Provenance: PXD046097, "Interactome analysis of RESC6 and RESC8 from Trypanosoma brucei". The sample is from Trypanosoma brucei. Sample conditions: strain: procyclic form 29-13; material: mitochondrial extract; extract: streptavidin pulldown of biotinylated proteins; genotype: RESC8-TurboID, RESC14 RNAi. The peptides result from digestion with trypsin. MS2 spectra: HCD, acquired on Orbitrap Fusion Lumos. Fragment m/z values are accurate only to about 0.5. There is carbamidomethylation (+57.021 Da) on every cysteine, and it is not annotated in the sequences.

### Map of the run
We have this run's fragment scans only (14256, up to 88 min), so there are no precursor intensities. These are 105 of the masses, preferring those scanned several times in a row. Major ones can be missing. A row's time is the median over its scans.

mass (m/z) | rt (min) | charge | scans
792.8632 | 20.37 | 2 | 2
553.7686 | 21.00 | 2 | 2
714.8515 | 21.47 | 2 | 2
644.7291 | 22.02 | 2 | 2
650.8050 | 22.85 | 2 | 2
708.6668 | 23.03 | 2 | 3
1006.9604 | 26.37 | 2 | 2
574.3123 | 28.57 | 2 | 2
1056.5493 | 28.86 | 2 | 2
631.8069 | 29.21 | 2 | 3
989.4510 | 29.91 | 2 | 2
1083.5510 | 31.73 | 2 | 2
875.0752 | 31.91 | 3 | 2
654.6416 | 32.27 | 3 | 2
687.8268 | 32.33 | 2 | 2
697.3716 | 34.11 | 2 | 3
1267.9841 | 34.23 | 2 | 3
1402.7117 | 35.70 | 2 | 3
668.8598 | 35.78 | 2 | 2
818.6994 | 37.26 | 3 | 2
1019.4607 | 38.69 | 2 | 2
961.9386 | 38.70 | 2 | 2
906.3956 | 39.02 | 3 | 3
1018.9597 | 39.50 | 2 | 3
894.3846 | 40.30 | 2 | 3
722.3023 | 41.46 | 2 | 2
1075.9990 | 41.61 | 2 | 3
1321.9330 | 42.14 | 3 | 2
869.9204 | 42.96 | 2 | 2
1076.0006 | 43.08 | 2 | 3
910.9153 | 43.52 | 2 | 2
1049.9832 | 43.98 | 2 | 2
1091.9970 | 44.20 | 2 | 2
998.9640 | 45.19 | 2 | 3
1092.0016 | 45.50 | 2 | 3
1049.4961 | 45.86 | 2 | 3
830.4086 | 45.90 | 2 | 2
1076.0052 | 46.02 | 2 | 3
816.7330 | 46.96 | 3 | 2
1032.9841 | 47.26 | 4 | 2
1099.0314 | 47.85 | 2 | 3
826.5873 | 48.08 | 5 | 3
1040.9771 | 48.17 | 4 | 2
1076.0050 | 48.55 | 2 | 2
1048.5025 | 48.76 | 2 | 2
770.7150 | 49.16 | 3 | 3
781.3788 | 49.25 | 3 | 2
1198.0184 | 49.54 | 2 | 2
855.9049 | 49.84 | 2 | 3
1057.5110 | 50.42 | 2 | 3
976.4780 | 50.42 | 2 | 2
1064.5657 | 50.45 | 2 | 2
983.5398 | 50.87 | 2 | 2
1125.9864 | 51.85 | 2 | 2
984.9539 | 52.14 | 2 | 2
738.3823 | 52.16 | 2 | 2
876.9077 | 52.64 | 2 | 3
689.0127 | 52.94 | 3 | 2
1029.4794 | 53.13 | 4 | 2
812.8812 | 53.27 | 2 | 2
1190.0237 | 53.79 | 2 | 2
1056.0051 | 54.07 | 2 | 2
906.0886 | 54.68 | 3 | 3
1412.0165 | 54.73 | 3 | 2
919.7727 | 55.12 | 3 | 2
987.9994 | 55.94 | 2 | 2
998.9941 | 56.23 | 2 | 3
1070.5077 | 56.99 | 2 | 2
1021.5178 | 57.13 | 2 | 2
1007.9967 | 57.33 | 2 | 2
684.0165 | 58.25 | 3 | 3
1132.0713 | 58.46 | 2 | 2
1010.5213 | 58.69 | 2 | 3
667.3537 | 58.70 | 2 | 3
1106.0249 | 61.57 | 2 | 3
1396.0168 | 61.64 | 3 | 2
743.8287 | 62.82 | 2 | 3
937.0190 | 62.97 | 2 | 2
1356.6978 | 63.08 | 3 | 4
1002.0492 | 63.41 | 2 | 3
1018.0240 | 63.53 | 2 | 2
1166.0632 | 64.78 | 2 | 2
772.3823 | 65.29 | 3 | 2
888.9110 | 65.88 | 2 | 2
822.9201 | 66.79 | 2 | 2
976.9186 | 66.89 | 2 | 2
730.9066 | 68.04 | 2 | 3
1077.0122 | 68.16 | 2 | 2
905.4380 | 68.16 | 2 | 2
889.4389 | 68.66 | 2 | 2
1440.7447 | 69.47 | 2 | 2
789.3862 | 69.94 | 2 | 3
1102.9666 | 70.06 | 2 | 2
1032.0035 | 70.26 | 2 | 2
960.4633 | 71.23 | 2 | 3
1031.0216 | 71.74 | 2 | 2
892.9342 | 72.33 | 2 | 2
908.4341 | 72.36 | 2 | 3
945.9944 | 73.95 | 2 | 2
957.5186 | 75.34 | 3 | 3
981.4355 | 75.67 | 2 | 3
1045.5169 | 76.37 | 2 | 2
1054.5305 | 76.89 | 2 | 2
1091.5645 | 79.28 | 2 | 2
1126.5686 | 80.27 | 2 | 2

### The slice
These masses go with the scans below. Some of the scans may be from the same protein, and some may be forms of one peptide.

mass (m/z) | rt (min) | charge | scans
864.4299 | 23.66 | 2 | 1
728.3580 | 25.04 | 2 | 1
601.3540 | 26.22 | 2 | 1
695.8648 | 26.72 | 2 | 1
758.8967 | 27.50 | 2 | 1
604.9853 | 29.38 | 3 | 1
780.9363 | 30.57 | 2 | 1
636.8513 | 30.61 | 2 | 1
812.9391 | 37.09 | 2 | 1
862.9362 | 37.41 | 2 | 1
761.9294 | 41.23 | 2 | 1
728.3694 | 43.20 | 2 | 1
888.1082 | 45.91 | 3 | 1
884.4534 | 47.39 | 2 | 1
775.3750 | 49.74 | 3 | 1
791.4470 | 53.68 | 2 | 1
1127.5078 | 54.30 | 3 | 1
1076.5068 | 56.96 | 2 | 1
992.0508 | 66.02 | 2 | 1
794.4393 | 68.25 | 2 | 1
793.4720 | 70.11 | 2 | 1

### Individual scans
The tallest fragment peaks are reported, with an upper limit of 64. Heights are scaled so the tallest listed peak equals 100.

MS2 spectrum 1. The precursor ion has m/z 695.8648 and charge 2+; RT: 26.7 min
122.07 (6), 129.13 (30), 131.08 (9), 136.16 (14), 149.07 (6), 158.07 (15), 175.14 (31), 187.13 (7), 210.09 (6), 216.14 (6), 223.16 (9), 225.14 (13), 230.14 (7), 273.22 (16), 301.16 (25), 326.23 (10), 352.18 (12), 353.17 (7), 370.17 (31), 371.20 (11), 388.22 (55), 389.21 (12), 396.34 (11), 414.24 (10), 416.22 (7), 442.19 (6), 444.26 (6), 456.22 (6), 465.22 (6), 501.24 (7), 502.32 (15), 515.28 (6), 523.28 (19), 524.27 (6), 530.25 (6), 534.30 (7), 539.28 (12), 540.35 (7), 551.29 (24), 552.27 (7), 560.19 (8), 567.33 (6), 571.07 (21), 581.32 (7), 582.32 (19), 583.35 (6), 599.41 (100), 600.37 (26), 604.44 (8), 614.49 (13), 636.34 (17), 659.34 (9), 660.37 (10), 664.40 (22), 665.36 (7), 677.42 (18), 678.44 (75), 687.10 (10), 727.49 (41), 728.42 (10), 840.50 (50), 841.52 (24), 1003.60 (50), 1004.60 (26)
Suggested sequence: YSHYLKPPTER
Estimated confidence: confident
From: Large ribosomal subunit protein uL15/eL18 domain-containing protein (Tb05.6E7.1030, Q57U68)
Peak identities: 599.41 -> y5, 388.22 -> b3, 840.50 -> y7, 1003.60 -> y8, 727.49 -> y6, 370.17 -> b3-H2O, 175.14 -> y1, 1004.60 -> y8 isotope, 600.37 -> y5 isotope, 841.52 -> y7 isotope, 551.29 -> b4, 664.40 -> b5, 571.07 -> y9++, 582.32 -> y5-NH3, 523.28 -> a4, 636.34 -> a5, 502.32 -> y4, 158.07 -> y1-NH3, 614.49 -> y10++, 389.21 -> b3 isotope, 371.20 -> b3-H2O isotope, 728.42 -> y6 isotope, 687.10 -> precursor-H2O++, 223.16 -> a2, 552.27 -> b4 isotope, 534.30 -> b4-NH3, 581.32 -> y5-H2O, 665.36 -> b5 isotope, 583.35 -> y5-NH3 isotope

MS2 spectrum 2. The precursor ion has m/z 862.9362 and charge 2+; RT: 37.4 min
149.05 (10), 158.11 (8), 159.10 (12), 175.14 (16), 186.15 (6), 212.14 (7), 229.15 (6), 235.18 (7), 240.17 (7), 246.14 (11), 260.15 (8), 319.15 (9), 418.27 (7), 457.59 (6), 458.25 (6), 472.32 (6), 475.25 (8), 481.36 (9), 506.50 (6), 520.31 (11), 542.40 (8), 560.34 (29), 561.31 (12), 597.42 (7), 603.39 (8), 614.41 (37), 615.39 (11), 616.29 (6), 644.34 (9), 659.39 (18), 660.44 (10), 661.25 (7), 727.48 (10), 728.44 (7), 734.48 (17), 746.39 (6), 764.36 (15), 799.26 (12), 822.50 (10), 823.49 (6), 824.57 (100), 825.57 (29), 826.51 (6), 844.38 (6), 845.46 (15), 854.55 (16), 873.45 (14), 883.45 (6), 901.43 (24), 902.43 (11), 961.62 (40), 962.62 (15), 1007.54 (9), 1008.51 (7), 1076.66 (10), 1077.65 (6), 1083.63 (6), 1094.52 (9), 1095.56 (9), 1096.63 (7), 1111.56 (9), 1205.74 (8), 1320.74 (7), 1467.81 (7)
Suggested sequence: KEFDEDHPLPVVGSR
Estimated confidence: confident
From: Large ribosomal subunit protein uL15/eL18 domain-containing protein (Tb05.6E7.1030, Q57U68)
Peak identities: 824.57 -> y8, 961.62 -> y9, 614.41 -> y6, 825.57 -> y8 isotope, 901.43 -> b7, 734.48 -> y13++, 175.14 -> y1, 962.62 -> y9 isotope, 764.36 -> b6, 873.45 -> a7, 799.26 -> y14++, 902.43 -> b7 isotope, 520.31 -> b4, 615.39 -> y6 isotope, 1076.66 -> y10, 727.48 -> y7, 1111.56 -> b9, 319.15 -> y3, 1094.52 -> b9-NH3, 481.36 -> y9++, 603.39 -> y11++, 158.11 -> y1-NH3, 1205.74 -> y11, 418.27 -> y4, 597.42 -> y6-NH3, 1467.81 -> y13, 240.17 -> b2-H2O, 1320.74 -> y12, 1083.63 -> a9, 1077.65 -> y10 isotope, 472.32 -> y9-H2O++, 746.39 -> b6-H2O, 883.45 -> b7-H2O

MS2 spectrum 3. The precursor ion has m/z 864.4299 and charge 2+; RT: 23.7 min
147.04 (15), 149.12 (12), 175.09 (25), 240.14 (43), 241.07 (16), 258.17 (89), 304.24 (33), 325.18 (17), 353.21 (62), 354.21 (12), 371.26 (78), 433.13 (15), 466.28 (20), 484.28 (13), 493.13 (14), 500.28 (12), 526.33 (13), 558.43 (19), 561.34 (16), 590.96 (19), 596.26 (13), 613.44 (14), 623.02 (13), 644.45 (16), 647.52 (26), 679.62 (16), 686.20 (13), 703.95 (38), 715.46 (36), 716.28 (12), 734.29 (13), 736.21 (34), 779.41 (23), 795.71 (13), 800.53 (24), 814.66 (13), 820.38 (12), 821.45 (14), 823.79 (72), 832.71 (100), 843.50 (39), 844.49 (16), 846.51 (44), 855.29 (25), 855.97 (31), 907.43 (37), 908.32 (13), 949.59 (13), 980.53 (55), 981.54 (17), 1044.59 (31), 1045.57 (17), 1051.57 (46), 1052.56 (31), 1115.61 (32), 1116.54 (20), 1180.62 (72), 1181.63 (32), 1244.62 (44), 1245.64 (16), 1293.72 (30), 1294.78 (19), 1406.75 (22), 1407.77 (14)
Suggested sequence: EQLIEAHQAM[+15.9949]KEER
Estimated confidence: confident
From: Trichohyalin (Tb07.13M20.220, Q57YC0)
Peak identities: 258.17 -> b2, 371.26 -> b3, 353.21 -> b3-H2O, 1244.62 -> y10, 240.14 -> b2-H2O, 907.43 -> y7, 736.21 -> y12++, 304.24 -> y2, 1115.61 -> y9, 1044.59 -> y8, 175.09 -> y1, 855.29 -> precursor-H2O++, 779.41 -> y6, 1406.75 -> b12-H2O, 1116.54 -> y9 isotope, 466.28 -> b4-H2O, 558.43 -> y9++, 1045.57 -> y8 isotope, 561.34 -> y4, 679.62 -> y11++, 1245.64 -> y10 isotope, 433.13 -> y3, 613.44 -> b5, 821.45 -> b7, 1407.77 -> b12-H2O isotope, 484.28 -> b4, 949.59 -> b8, 908.32 -> y7 isotope, 623.02 -> y10++, 596.26 -> b5-NH3

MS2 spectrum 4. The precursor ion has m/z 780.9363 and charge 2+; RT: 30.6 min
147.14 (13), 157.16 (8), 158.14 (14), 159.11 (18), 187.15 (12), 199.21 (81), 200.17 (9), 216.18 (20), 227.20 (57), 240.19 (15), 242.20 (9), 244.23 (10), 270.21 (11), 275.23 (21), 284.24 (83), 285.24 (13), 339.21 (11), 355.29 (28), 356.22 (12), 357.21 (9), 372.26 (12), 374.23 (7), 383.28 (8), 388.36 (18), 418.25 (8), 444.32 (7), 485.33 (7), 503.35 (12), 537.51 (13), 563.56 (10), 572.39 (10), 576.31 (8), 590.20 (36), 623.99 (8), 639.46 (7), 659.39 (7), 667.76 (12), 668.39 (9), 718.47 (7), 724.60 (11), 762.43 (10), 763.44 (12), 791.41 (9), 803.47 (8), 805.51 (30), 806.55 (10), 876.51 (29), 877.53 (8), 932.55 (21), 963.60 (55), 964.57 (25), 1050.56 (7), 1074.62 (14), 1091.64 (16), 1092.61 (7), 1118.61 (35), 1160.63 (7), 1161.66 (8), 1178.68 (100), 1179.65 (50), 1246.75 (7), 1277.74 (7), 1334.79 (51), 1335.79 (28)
Suggested sequence: ILGVSQSASQSDIKK
Estimated confidence: confident
From: Chaperone protein DNAJ, putative (Tb09.211.3680, Q38DE1)
Peak identities: 1178.68 -> y11, 284.24 -> b3, 199.21 -> a2, 227.20 -> b2, 963.60 -> y9, 1334.79 -> y13, 1179.65 -> y11 isotope, 590.20 -> y11++, 805.51 -> y7, 876.51 -> y8, 355.29 -> a4, 1335.79 -> y13 isotope, 964.57 -> y9 isotope, 275.23 -> y2, 388.36 -> y3, 1091.64 -> y10, 1074.62 -> y10-NH3, 537.51 -> y10-H2O++, 147.14 -> y1, 503.35 -> y4, 724.60 -> y14++, 572.39 -> y5-H2O, 806.55 -> y7 isotope, 668.39 -> b7-NH3, 877.53 -> y8 isotope, 383.28 -> b4, 1161.66 -> y11-NH3, 718.47 -> y6, 1092.61 -> y10 isotope, 1160.63 -> y11-H2O, 485.33 -> y4-H2O, 639.46 -> y12++, 1277.74 -> y12

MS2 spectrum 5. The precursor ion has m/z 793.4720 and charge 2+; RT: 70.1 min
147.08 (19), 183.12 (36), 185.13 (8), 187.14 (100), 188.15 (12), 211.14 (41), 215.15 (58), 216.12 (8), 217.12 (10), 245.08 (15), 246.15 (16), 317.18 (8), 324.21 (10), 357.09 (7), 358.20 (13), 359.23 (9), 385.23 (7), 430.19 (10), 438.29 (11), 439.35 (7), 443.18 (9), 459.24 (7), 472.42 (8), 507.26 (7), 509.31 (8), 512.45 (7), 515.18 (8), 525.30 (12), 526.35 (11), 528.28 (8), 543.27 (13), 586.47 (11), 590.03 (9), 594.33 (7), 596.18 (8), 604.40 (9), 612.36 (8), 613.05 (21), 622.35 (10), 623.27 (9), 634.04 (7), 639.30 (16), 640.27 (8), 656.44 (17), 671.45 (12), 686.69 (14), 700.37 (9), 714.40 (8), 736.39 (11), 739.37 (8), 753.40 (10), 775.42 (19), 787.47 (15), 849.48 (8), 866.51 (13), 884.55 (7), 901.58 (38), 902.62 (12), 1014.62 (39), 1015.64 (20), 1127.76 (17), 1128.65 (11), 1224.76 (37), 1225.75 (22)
Suggested sequence: TIFPLINSNNLLVK
Estimated confidence: confident
From: Large ribosomal subunit protein uL15/eL18 domain-containing protein (Tb05.6E7.1030, Q57U68)
Peak identities: 187.14 -> a2, 215.15 -> b2, 1014.62 -> y9, 901.58 -> y8, 1224.76 -> y11, 1225.75 -> y11 isotope, 613.05 -> y11++, 1015.64 -> y9 isotope, 147.08 -> y1, 1127.76 -> y10, 246.15 -> y2, 787.47 -> y7, 686.69 -> y12++, 902.62 -> y8 isotope, 1128.65 -> y10 isotope, 586.47 -> y5, 359.23 -> y3, 700.37 -> y6, 472.42 -> y4, 884.55 -> y8-NH3, 385.23 -> y7-H2O++, 459.24 -> b4

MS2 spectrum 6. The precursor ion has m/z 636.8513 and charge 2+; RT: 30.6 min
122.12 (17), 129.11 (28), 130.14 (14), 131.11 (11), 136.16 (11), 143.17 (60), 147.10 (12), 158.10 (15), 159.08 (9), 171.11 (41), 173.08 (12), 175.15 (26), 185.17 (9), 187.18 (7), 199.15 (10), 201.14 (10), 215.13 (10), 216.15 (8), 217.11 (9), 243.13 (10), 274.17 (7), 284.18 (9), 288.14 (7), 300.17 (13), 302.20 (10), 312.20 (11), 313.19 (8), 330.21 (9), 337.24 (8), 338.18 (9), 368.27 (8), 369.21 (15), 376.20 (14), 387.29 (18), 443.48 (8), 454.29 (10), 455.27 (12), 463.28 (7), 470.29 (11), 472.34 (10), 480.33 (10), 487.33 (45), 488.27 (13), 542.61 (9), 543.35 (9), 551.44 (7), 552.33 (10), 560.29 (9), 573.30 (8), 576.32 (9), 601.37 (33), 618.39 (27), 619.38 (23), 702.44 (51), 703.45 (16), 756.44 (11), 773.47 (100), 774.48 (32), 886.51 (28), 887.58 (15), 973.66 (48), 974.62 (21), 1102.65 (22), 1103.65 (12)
Suggested sequence: GLESLATNPSKR
Estimated confidence: confident
From: Large ribosomal subunit protein uL15/eL18 domain-containing protein (Tb05.6E7.1030, Q57U68)
Peak identities: 773.47 -> y7, 143.17 -> a2, 702.44 -> y6, 973.66 -> y9, 487.33 -> y4, 171.11 -> b2, 601.37 -> y5, 774.48 -> y7 isotope, 886.51 -> y8, 175.15 -> y1, 1102.65 -> y10, 974.62 -> y9 isotope, 387.29 -> b4 or y7++, 703.45 -> y6 isotope, 369.21 -> b4-H2O, 887.58 -> y8 isotope, 158.10 -> y1-NH3, 300.17 -> b3, 488.27 -> y4 isotope, 1103.65 -> y10 isotope, 756.44 -> y7-NH3, 470.29 -> y4-NH3, 472.34 -> a5

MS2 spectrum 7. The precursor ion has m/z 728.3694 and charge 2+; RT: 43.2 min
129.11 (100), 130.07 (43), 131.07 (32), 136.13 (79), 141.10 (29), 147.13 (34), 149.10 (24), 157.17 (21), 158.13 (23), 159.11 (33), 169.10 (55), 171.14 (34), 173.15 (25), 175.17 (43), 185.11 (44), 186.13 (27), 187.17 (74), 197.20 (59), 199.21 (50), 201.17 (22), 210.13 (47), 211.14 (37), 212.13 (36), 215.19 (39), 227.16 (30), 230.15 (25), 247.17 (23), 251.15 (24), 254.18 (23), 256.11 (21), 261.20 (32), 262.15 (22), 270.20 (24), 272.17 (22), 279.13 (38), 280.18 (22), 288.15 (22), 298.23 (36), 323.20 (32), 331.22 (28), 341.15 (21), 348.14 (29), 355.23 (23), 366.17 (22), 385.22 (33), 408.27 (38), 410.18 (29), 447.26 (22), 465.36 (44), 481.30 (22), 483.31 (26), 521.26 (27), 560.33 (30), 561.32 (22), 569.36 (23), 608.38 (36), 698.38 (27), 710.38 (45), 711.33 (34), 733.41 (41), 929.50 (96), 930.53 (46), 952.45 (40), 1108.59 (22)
Suggested sequence: LTTSTGSAESLFNK
Estimated confidence: confident
From: Succinate dehydrogenase assembly factor 4, mitochondrial (Tb08.29O9.130, Q580H4)
Peak identities: 129.11 -> y1-H2O, 187.17 -> a2, 197.20 -> b2-H2O, 952.45 -> y9, 215.19 -> b2, 408.27 -> y3, 608.38 -> y5, 298.23 -> b3-H2O, 147.13 -> y1, 385.22 -> b4-H2O, 261.20 -> y2, 521.26 -> y4, 561.32 -> b6, 288.15 -> a3

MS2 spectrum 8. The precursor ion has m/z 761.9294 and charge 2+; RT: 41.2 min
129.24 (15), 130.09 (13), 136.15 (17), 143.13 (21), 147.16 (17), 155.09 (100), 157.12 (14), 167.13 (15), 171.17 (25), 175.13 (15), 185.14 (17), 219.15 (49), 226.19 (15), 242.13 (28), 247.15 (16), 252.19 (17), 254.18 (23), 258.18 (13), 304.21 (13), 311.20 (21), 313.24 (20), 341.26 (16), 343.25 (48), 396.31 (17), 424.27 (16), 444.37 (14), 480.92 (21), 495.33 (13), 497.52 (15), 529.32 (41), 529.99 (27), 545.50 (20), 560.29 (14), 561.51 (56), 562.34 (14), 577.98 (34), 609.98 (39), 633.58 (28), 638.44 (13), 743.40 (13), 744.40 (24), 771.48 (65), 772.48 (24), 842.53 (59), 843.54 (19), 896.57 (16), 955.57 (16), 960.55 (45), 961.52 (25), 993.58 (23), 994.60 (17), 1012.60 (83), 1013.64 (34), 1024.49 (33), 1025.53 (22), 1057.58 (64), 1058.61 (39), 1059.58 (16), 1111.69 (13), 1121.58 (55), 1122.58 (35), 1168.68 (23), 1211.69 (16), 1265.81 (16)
Suggested sequence: unassigned

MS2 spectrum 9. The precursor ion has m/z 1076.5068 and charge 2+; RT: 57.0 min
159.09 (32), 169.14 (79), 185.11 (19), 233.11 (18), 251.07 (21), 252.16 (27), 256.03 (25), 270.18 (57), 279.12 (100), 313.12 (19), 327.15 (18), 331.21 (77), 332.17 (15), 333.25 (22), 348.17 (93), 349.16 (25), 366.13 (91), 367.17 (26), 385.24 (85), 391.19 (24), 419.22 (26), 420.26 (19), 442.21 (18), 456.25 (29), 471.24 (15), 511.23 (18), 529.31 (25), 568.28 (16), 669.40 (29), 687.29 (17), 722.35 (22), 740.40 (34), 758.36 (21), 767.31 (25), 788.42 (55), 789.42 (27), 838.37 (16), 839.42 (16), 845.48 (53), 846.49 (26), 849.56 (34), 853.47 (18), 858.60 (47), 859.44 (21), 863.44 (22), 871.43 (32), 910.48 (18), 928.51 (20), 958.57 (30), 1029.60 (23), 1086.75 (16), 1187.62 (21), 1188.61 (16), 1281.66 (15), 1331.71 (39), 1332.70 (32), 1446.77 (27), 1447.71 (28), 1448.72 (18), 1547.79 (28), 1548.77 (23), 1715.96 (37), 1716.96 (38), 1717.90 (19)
Suggested sequence: not identified

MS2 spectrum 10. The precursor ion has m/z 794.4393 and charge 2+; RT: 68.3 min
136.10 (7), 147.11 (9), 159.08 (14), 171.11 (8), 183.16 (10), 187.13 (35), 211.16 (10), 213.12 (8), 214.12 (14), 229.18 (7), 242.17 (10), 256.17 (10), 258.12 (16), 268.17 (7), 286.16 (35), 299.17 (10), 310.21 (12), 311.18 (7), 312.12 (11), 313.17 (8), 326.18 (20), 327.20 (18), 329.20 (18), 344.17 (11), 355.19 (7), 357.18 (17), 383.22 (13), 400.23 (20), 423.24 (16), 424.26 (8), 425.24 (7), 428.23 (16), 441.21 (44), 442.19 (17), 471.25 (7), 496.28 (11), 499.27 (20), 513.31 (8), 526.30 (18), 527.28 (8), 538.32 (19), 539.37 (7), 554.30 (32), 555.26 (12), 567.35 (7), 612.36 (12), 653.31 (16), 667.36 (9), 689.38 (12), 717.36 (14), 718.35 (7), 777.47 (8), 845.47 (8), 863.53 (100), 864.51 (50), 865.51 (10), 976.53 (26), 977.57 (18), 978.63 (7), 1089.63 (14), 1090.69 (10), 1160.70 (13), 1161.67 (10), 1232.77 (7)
Suggested sequence: GEVAAALIPLDDLYK
Estimated confidence: confident
From: Uncharacterized protein (Tb11.02.0800, Q386I2)
Peak identities: 863.53 -> y7, 864.51 -> y7 isotope, 286.16 -> b3, 187.13 -> b2, 976.53 -> y8, 400.23 -> a5, 499.27 -> b6, 538.32 -> y4, 977.57 -> y8 isotope, 329.20 -> a4, 357.18 -> b4, 428.23 -> b5, 423.24 -> y3, 258.12 -> a3, 653.31 -> y5, 159.08 -> a2, 1089.63 -> y9, 1160.70 -> y10, 612.36 -> b7, 310.21 -> y2, 1161.67 -> y10 isotope, 1090.69 -> y9 isotope, 147.11 -> y1, 845.47 -> y7-H2O, 471.25 -> a6, 268.17 -> b3-H2O, 136.10 -> imm. Y, 539.37 -> y4 isotope

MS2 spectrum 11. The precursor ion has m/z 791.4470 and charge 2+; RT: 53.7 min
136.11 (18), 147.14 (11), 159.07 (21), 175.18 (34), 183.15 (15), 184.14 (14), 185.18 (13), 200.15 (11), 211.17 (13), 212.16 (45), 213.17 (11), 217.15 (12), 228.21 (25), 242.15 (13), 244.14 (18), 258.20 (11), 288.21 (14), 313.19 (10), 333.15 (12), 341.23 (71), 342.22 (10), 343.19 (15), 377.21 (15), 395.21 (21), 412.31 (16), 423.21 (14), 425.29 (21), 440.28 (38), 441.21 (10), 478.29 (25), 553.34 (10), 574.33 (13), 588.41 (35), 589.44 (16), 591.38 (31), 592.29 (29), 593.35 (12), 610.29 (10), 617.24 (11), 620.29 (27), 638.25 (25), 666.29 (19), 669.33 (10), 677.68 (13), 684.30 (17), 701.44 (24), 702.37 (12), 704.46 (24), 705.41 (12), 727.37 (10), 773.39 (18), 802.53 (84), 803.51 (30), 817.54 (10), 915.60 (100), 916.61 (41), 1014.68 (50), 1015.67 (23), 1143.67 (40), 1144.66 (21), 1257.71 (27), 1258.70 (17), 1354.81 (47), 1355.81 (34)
Suggested sequence: INPNEVITLYHLR
Estimated confidence: confident
From: Large ribosomal subunit protein uL15/eL18 domain-containing protein (Tb05.6E7.1030, Q57U68)
Peak identities: 915.60 -> y7, 802.53 -> y6, 1014.68 -> y8, 1354.81 -> y11, 916.61 -> y7 isotope, 1143.67 -> y9, 588.41 -> y4, 1355.81 -> y11 isotope, 175.18 -> y1, 803.51 -> y6 isotope, 1257.71 -> y10, 228.21 -> b2, 704.46 -> b12++, 701.44 -> y5, 1015.67 -> y8 isotope, 425.29 -> y3, 1144.66 -> y9 isotope, 136.11 -> imm. Y, 1258.70 -> y10 isotope, 589.44 -> y4 isotope, 288.21 -> y2, 211.17 -> b2-NH3, 702.37 -> y5 isotope, 200.15 -> a2

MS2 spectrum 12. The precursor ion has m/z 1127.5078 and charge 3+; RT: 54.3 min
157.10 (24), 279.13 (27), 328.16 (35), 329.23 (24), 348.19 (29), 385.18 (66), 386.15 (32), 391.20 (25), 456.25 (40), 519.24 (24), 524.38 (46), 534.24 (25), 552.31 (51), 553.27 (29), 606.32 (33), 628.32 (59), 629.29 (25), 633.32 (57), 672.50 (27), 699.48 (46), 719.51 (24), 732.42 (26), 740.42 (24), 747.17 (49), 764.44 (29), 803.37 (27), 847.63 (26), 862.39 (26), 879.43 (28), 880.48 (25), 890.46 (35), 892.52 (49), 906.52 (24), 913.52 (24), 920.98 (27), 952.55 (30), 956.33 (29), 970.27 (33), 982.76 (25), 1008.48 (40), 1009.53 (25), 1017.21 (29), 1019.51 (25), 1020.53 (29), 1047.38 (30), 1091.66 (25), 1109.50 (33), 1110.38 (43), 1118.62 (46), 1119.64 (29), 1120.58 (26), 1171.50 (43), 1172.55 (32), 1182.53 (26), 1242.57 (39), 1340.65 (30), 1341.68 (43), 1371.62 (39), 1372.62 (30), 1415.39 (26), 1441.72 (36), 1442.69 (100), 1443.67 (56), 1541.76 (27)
Suggested sequence: ALETHPDQGGNKEDFAEVAEAYECLSNEEK
Estimated confidence: confident
From: Chaperone protein DNAJ, putative (Tb09.211.3680, Q38DE1)
Peak identities: 1442.69 -> y12, 1443.67 -> y12 isotope, 552.31 -> b5, 892.52 -> b8, 747.17 -> b14++, 1171.50 -> y9, 1008.48 -> y8, 1371.62 -> y11, 1242.57 -> y10, 970.27 -> b18++, 606.32 -> y5, 1172.55 -> y9 isotope, 1372.62 -> y11 isotope, 764.44 -> b7, 879.43 -> y7, 1541.76 -> y13, 862.39 -> y7-NH3 or y15-H2O++, 1415.39 -> y25++, 1009.53 -> y8 isotope, 534.24 -> b5-H2O, 157.10 -> a2, 519.24 -> y4, 719.51 -> y6

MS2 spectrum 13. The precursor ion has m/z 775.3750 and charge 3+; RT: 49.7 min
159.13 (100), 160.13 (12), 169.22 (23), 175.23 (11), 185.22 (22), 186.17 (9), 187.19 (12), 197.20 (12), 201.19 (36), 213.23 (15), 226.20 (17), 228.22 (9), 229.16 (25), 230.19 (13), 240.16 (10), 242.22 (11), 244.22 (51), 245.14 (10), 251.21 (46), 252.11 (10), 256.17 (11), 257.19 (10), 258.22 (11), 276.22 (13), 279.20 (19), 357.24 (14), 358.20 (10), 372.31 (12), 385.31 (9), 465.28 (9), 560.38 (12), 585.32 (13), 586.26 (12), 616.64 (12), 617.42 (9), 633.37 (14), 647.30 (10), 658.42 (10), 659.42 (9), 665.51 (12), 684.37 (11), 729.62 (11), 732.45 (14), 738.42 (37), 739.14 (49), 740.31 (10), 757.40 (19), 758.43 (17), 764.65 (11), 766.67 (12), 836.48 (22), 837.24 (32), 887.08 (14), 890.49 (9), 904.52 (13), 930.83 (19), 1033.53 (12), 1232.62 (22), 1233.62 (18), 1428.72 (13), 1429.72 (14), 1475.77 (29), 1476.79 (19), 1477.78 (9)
Suggested sequence: DYWSTPVPWADREYGEKPK
Estimated confidence: probable
From: Uncharacterized protein (Tb04.2H8.690, Q583Y4)
Peak identities: 159.13 -> imm. W, 244.22 -> y2, 251.21 -> a2, 1475.77 -> y12, 836.48 -> y14++, 930.83 -> y16++, 279.20 -> b2, 1476.79 -> y12 isotope, 226.20 -> y2-H2O, 887.08 -> y15++, 372.31 -> y3, 465.28 -> b3

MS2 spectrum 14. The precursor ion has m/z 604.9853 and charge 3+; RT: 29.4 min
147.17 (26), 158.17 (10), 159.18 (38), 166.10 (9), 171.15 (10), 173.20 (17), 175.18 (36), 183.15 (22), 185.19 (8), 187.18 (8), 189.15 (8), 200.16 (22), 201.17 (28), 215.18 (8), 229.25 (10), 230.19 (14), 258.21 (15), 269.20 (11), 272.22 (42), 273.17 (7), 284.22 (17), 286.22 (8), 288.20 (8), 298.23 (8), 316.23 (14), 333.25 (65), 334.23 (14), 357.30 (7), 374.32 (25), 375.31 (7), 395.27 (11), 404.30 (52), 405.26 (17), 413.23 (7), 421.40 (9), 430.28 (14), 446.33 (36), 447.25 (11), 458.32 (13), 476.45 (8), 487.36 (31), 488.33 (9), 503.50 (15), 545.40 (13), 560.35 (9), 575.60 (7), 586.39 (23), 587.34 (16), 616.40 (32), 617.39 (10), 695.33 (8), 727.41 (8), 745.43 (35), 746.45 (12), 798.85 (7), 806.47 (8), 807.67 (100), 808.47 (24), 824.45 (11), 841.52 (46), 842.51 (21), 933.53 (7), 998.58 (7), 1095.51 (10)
Suggested sequence: KAKEADGDTSEIPPQVK
Estimated confidence: unlikely
From: serine--tRNA ligase (Tb11.02.5020, Q384V4), if the peptide is right
Peak identities: 807.67 -> y15++, 147.17 -> y1, 374.32 -> y3, 183.15 -> b2-NH3, 200.16 -> b2, 229.25 -> b4++ or y2-NH3, 998.58 -> y9, 357.30 -> y3-NH3, 375.31 -> y3 isotope

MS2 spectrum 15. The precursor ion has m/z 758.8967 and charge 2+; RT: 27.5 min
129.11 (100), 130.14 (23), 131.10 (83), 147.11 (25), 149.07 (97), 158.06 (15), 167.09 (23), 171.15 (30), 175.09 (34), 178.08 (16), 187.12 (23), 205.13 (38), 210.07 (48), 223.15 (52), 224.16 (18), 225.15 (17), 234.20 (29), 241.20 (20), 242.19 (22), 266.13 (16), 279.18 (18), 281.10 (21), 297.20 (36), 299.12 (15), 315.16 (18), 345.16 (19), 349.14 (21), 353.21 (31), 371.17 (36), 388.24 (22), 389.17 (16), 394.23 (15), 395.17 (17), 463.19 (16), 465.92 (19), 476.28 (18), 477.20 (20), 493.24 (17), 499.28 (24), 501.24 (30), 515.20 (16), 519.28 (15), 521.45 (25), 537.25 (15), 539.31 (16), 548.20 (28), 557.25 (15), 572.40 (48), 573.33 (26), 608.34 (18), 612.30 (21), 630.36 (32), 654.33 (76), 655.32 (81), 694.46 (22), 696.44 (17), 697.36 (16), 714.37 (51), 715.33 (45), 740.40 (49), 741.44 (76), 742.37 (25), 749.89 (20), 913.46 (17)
Suggested sequence: KLQDYQHQLESK
Estimated confidence: confident
From: Uncharacterized protein (Tb11.02.0800, Q386I2)
Peak identities: 129.11 -> y1-H2O, 741.44 -> y6, 371.17 -> y6++, 630.36 -> b5-H2O, 353.21 -> b3-NH3, 234.20 -> y2, 742.37 -> y6 isotope, 147.11 -> y1, 242.19 -> b2, 749.89 -> precursor-H2O++, 345.16 -> y3-H2O, 476.28 -> y4, 913.46 -> b7

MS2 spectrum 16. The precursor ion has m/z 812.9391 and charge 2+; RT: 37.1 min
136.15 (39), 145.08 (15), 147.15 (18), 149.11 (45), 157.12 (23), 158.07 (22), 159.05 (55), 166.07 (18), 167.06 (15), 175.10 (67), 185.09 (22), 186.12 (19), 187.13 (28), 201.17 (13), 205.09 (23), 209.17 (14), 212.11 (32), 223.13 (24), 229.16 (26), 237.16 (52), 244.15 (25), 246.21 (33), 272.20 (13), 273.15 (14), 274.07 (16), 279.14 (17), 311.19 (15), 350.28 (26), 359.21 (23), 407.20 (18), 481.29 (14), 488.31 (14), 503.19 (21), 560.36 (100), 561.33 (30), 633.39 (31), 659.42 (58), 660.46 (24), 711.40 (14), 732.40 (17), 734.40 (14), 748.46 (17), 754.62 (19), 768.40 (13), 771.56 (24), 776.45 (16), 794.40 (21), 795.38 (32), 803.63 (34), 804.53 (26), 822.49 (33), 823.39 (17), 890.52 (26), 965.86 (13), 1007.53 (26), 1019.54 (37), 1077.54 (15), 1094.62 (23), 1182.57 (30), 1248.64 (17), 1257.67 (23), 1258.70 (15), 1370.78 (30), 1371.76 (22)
Suggested sequence: VHLMSERPSVEALR as its M+1 isotope
Estimated confidence: confident
From: RNA-editing substrate-binding complex 5 protein domain-containing protein (Tb10.389.1910, Q389F5)
Peak identities: 175.10 -> y1, 237.16 -> b2, 1019.54 -> b9-H2O, 803.63 -> precursor-H2O++, 633.39 -> b11++, 1370.78 -> y12-NH3, 350.28 -> b3, 771.56 -> y7, 157.12 -> y1-H2O, 359.21 -> y3, 1257.67 -> y11-NH3, 1371.76 -> y12-NH3 isotope, 1248.64 -> b11-NH3, 1258.70 -> y11-NH3 isotope, 481.29 -> b4, 209.17 -> a2, 488.31 -> y4

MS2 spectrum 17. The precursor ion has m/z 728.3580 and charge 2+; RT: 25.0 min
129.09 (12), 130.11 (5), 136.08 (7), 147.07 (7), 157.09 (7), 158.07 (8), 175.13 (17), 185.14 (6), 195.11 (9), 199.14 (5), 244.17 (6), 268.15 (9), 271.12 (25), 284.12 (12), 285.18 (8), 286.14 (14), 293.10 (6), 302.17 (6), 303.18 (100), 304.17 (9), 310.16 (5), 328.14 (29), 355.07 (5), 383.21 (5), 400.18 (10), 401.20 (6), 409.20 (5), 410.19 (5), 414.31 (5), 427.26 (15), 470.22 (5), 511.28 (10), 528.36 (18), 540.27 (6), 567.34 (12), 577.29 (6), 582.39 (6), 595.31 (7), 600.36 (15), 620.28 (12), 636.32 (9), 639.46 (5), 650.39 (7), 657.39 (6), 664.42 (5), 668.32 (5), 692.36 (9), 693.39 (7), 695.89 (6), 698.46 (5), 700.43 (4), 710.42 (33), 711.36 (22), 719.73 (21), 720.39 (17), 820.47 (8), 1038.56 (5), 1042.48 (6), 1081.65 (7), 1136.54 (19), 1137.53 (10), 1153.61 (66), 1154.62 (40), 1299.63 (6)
Suggested sequence: RKENYEAFDQR
Estimated confidence: confident
From: Trichohyalin (Tb07.13M20.220, Q57YC0)
Peak identities: 303.18 -> y2, 1153.61 -> b9, 1154.62 -> b9 isotope, 1136.54 -> b9-NH3, 528.36 -> b4, 175.13 -> y1, 286.14 -> y2-NH3, 129.09 -> a1, 400.18 -> y3-H2O, 511.28 -> b4-NH3, 1137.53 -> b9-NH3 isotope, 636.32 -> y5, 268.15 -> b2-NH3, 820.47 -> b6, 158.07 -> y1-NH3, 157.09 -> y1-H2O, 136.08 -> imm. Y, 650.39 -> y10++, 1299.63 -> y10, 1042.48 -> y8, 1038.56 -> b8, 414.31 -> b3, 383.21 -> y6++

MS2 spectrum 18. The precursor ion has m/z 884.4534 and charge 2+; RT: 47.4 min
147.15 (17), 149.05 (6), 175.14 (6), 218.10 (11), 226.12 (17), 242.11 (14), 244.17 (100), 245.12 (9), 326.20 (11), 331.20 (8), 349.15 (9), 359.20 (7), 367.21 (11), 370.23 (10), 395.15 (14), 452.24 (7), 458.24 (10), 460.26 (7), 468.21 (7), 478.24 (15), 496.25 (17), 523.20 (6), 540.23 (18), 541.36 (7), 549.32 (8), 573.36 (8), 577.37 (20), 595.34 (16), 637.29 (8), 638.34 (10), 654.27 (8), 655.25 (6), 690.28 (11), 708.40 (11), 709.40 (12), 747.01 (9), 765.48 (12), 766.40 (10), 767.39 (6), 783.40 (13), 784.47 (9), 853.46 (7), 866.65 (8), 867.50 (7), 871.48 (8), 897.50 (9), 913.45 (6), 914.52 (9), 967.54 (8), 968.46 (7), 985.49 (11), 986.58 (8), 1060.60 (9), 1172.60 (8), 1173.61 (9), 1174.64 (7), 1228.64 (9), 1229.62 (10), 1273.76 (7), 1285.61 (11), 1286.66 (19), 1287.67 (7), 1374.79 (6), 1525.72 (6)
Suggested sequence: EGAHTVLYNPIDVDPK
Estimated confidence: confident
From: Uncharacterized protein (Tb09.160.3260, Q38F77)
Peak identities: 244.17 -> y2, 577.37 -> b6-H2O, 147.15 -> y1, 226.12 -> y2-H2O, 496.25 -> b5, 595.34 -> b6, 478.24 -> b5-H2O, 395.15 -> b4, 783.40 -> y7, 765.48 -> y7-H2O, 985.49 -> b9, 708.40 -> b7, 367.21 -> a4, 690.28 -> b7-H2O, 458.24 -> y4, 747.01 -> y13-H2O++, 897.50 -> y8, 1173.61 -> y10, 1060.60 -> y9, 871.48 -> b8, 986.58 -> b9 isotope, 967.54 -> b9-H2O, 573.36 -> y5, 468.21 -> a5, 359.20 -> y3, 1174.64 -> y10 isotope, 853.46 -> b8-H2O

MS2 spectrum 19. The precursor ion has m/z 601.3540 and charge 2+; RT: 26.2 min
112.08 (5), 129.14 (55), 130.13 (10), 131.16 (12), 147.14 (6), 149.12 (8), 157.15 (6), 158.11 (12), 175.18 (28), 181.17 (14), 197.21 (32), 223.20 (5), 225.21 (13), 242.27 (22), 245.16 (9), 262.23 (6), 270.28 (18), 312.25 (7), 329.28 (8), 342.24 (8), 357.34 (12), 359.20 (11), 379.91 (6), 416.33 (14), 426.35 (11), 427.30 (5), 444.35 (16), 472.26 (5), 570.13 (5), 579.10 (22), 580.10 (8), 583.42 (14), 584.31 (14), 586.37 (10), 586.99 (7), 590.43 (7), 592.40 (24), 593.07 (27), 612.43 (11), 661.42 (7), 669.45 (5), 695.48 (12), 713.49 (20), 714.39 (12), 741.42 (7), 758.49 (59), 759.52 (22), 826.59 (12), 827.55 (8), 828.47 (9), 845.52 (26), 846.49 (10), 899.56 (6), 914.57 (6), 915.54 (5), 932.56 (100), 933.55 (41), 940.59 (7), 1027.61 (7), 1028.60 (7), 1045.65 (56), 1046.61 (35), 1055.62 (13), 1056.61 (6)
Suggested sequence: KNVM[+15.9949]PKLLSR
Estimated confidence: likely
Not ruled out: LRSEIDNVKK - unlikely
The evidence is split between these peptides.
From: Uncharacterized protein (Tb11.01.4370, Q382S8), if the peptide is right
Peak identities for the first candidate: 175.18 -> y1, 592.40 -> precursor-H2O++, 713.49 -> y6, 225.21 -> b2-H2O, 1055.62 -> y9-H2O, 695.48 -> y6-H2O, 158.11 -> y1-NH3, 357.34 -> y6++ or y3-H2O, 586.37 -> b5, 245.16 -> y2-NH3, 342.24 -> b3, 940.59 -> b8, 1027.61 -> b9, 262.23 -> y2, 157.15 -> y1-H2O, 472.26 -> b4-NH3

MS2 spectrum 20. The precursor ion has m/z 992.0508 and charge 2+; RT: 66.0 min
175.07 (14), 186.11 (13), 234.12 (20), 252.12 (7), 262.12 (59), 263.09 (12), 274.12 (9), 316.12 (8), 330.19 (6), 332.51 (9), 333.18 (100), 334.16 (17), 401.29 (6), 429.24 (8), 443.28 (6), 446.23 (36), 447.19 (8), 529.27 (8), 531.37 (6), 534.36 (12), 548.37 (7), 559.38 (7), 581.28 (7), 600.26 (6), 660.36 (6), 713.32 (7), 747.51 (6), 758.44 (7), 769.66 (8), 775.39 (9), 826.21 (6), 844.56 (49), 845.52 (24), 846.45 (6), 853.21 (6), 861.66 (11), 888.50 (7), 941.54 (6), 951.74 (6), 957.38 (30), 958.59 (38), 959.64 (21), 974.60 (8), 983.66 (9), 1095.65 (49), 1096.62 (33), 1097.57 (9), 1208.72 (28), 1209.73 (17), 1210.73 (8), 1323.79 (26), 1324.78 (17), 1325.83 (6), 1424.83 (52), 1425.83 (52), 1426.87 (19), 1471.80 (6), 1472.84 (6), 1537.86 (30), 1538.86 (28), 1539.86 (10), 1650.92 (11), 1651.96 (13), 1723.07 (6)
Suggested sequence: NFALITDIHNPNVFLVR
Estimated confidence: confident
From: Uncharacterized protein (Tb09.160.3260, Q38F77)
Peak identities: 333.18 -> b3, 262.12 -> b2, 1424.83 -> y12, 1425.83 -> y12 isotope, 1095.65 -> y9, 844.56 -> y7, 958.59 -> y8, 446.23 -> b4, 1096.62 -> y9 isotope, 1537.86 -> y13, 1538.86 -> y13 isotope, 1208.72 -> y10, 1323.79 -> y11, 845.52 -> y7 isotope, 959.64 -> y8 isotope, 234.12 -> a2, 1209.73 -> y10 isotope, 1324.78 -> y11 isotope, 175.07 -> y1, 1651.96 -> y14 isotope, 534.36 -> y4, 861.66 -> y15++, 1650.92 -> y14, 775.39 -> b7, 274.12 -> y2, 447.19 -> b4 isotope, 769.66 -> y13++, 316.12 -> b3-NH3, 429.24 -> b4-NH3, 888.50 -> b8, 758.44 -> b7-NH3, 548.37 -> y9++, 559.38 -> b5, 660.36 -> b6, 941.54 -> y8-NH3, 531.37 -> a5, 826.21 -> y14++, 747.51 -> y6

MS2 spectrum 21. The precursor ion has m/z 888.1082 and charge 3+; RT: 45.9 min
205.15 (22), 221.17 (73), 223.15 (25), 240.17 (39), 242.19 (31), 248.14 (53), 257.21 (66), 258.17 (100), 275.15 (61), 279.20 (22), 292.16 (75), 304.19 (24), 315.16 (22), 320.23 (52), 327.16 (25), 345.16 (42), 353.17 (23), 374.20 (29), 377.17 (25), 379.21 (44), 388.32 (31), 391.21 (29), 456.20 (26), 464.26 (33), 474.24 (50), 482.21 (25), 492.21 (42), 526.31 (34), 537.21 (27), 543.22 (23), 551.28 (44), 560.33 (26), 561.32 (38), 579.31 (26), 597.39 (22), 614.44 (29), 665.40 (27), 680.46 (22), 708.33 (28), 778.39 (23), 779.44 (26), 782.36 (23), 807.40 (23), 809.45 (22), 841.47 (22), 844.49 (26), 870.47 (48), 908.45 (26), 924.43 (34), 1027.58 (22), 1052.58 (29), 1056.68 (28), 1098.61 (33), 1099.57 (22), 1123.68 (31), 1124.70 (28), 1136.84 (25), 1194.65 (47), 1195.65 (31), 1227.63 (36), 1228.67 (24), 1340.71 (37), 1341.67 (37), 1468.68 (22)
Suggested sequence: YGVAGQQHWAELQAAKDEEYIQK
Estimated confidence: confident
From: Trichohyalin (Tb07.13M20.220, Q57YC0)
Peak identities: 258.17 -> y2-NH3, 292.16 -> a3, 221.17 -> b2, 257.21 -> y2-H2O, 275.15 -> y2, 320.23 -> b3, 1194.65 -> y10, 551.28 -> y4, 1340.71 -> b12, 1341.67 -> b12 isotope, 1227.63 -> b11, 924.43 -> y7, 1098.61 -> b10, 1195.65 -> y10 isotope, 1123.68 -> y9, 388.32 -> y3, 1052.58 -> y8, 614.44 -> b11++, 391.21 -> b4, 1056.68 -> b19++, 1136.84 -> y19++, 1228.67 -> b11 isotope, 1099.57 -> b10 isotope, 809.45 -> y6, 1027.58 -> b9, 841.47 -> b8, 680.46 -> y5, 1468.68 -> b13

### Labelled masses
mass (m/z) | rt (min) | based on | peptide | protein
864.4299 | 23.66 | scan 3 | EQLIEAHQAM[+15.9949]KEER | Tb07.13M20.220
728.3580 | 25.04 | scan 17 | RKENYEAFDQR | Tb07.13M20.220
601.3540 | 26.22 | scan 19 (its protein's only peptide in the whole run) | KNVM[+15.9949]PKLLSR (uncertain) | Uncharacterized protein (Q382S8), if the peptide is right (rests on one peptide)
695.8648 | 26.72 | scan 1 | YSHYLKPPTER | Large ribosomal subunit protein uL15/eL18 domain-containing protein (Q57U68)
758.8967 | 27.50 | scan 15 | KLQDYQHQLESK | Uncharacterized protein (Q386I2)
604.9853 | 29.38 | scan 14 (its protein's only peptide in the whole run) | KAKEADGDTSEIPPQVK (only a guess) | serine--tRNA ligase (Q384V4), if the peptide is right (rests on one peptide)
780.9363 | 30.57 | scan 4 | ILGVSQSASQSDIKK | Chaperone protein DNAJ, putative (Q38DE1)
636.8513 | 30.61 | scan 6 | GLESLATNPSKR | Large ribosomal subunit protein uL15/eL18 domain-containing protein (Q57U68)
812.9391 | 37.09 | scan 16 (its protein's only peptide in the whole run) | VHLMSERPSVEALR as its M+1 isotope | RNA-editing substrate-binding complex 5 protein domain-containing protein (Q389F5) (rests on one peptide)
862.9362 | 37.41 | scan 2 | KEFDEDHPLPVVGSR | Large ribosomal subunit protein uL15/eL18 domain-containing protein (Q57U68)
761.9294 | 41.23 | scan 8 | no label | -
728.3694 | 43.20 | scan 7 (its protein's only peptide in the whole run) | LTTSTGSAESLFNK | Tb08.29O9.130 (rests on one peptide)
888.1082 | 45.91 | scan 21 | YGVAGQQHWAELQAAKDEEYIQK | Tb07.13M20.220
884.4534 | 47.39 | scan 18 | EGAHTVLYNPIDVDPK | Uncharacterized protein (Q38F77)
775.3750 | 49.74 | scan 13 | DYWSTPVPWADREYGEKPK | Tb04.2H8.690
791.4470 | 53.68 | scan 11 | INPNEVITLYHLR | Large ribosomal subunit protein uL15/eL18 domain-containing protein (Q57U68)
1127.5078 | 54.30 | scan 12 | ALETHPDQGGNKEDFAEVAEAYECLSNEEK | Chaperone protein DNAJ, putative (Q38DE1)
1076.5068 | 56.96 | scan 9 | no label | -
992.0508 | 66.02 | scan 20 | NFALITDIHNPNVFLVR | Uncharacterized protein (Q38F77)
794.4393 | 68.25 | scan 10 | GEVAAALIPLDDLYK | Uncharacterized protein (Q386I2)
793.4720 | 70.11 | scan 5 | TIFPLINSNNLLVK | Large ribosomal subunit protein uL15/eL18 domain-containing protein (Q57U68)

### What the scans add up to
- Scans 1, 2, 5, 6 and 11: 5 peptides of Large ribosomal subunit protein uL15/eL18 domain-containing protein (Tb05.6E7.1030, Q57U68). These scans cover residues 30-43, 55-69, 189-201, 284-295 and 317-327 of its 374 residues.
- Scans 3, 17 and 21: 3 peptides of Trichohyalin (Tb07.13M20.220, Q57YC0). These scans cover residues 48-58, 205-227 and 279-292 of its 608 residues.
- Scans 4 and 12: 2 peptides of Chaperone protein DNAJ, putative (Tb09.211.3680, Q38DE1). These scans cover residues 43-57 and 63-92 of its 451 residues.
- Scans 10 and 15: 2 peptides of Uncharacterized protein (Tb11.02.0800, Q386I2). These scans cover residues 714-725 and 802-816 of its 1501 residues.
- Scans 18 and 20: 2 peptides of Uncharacterized protein (Tb09.160.3260, Q38F77). These scans cover residues 16-32 and 206-221 of its 495 residues.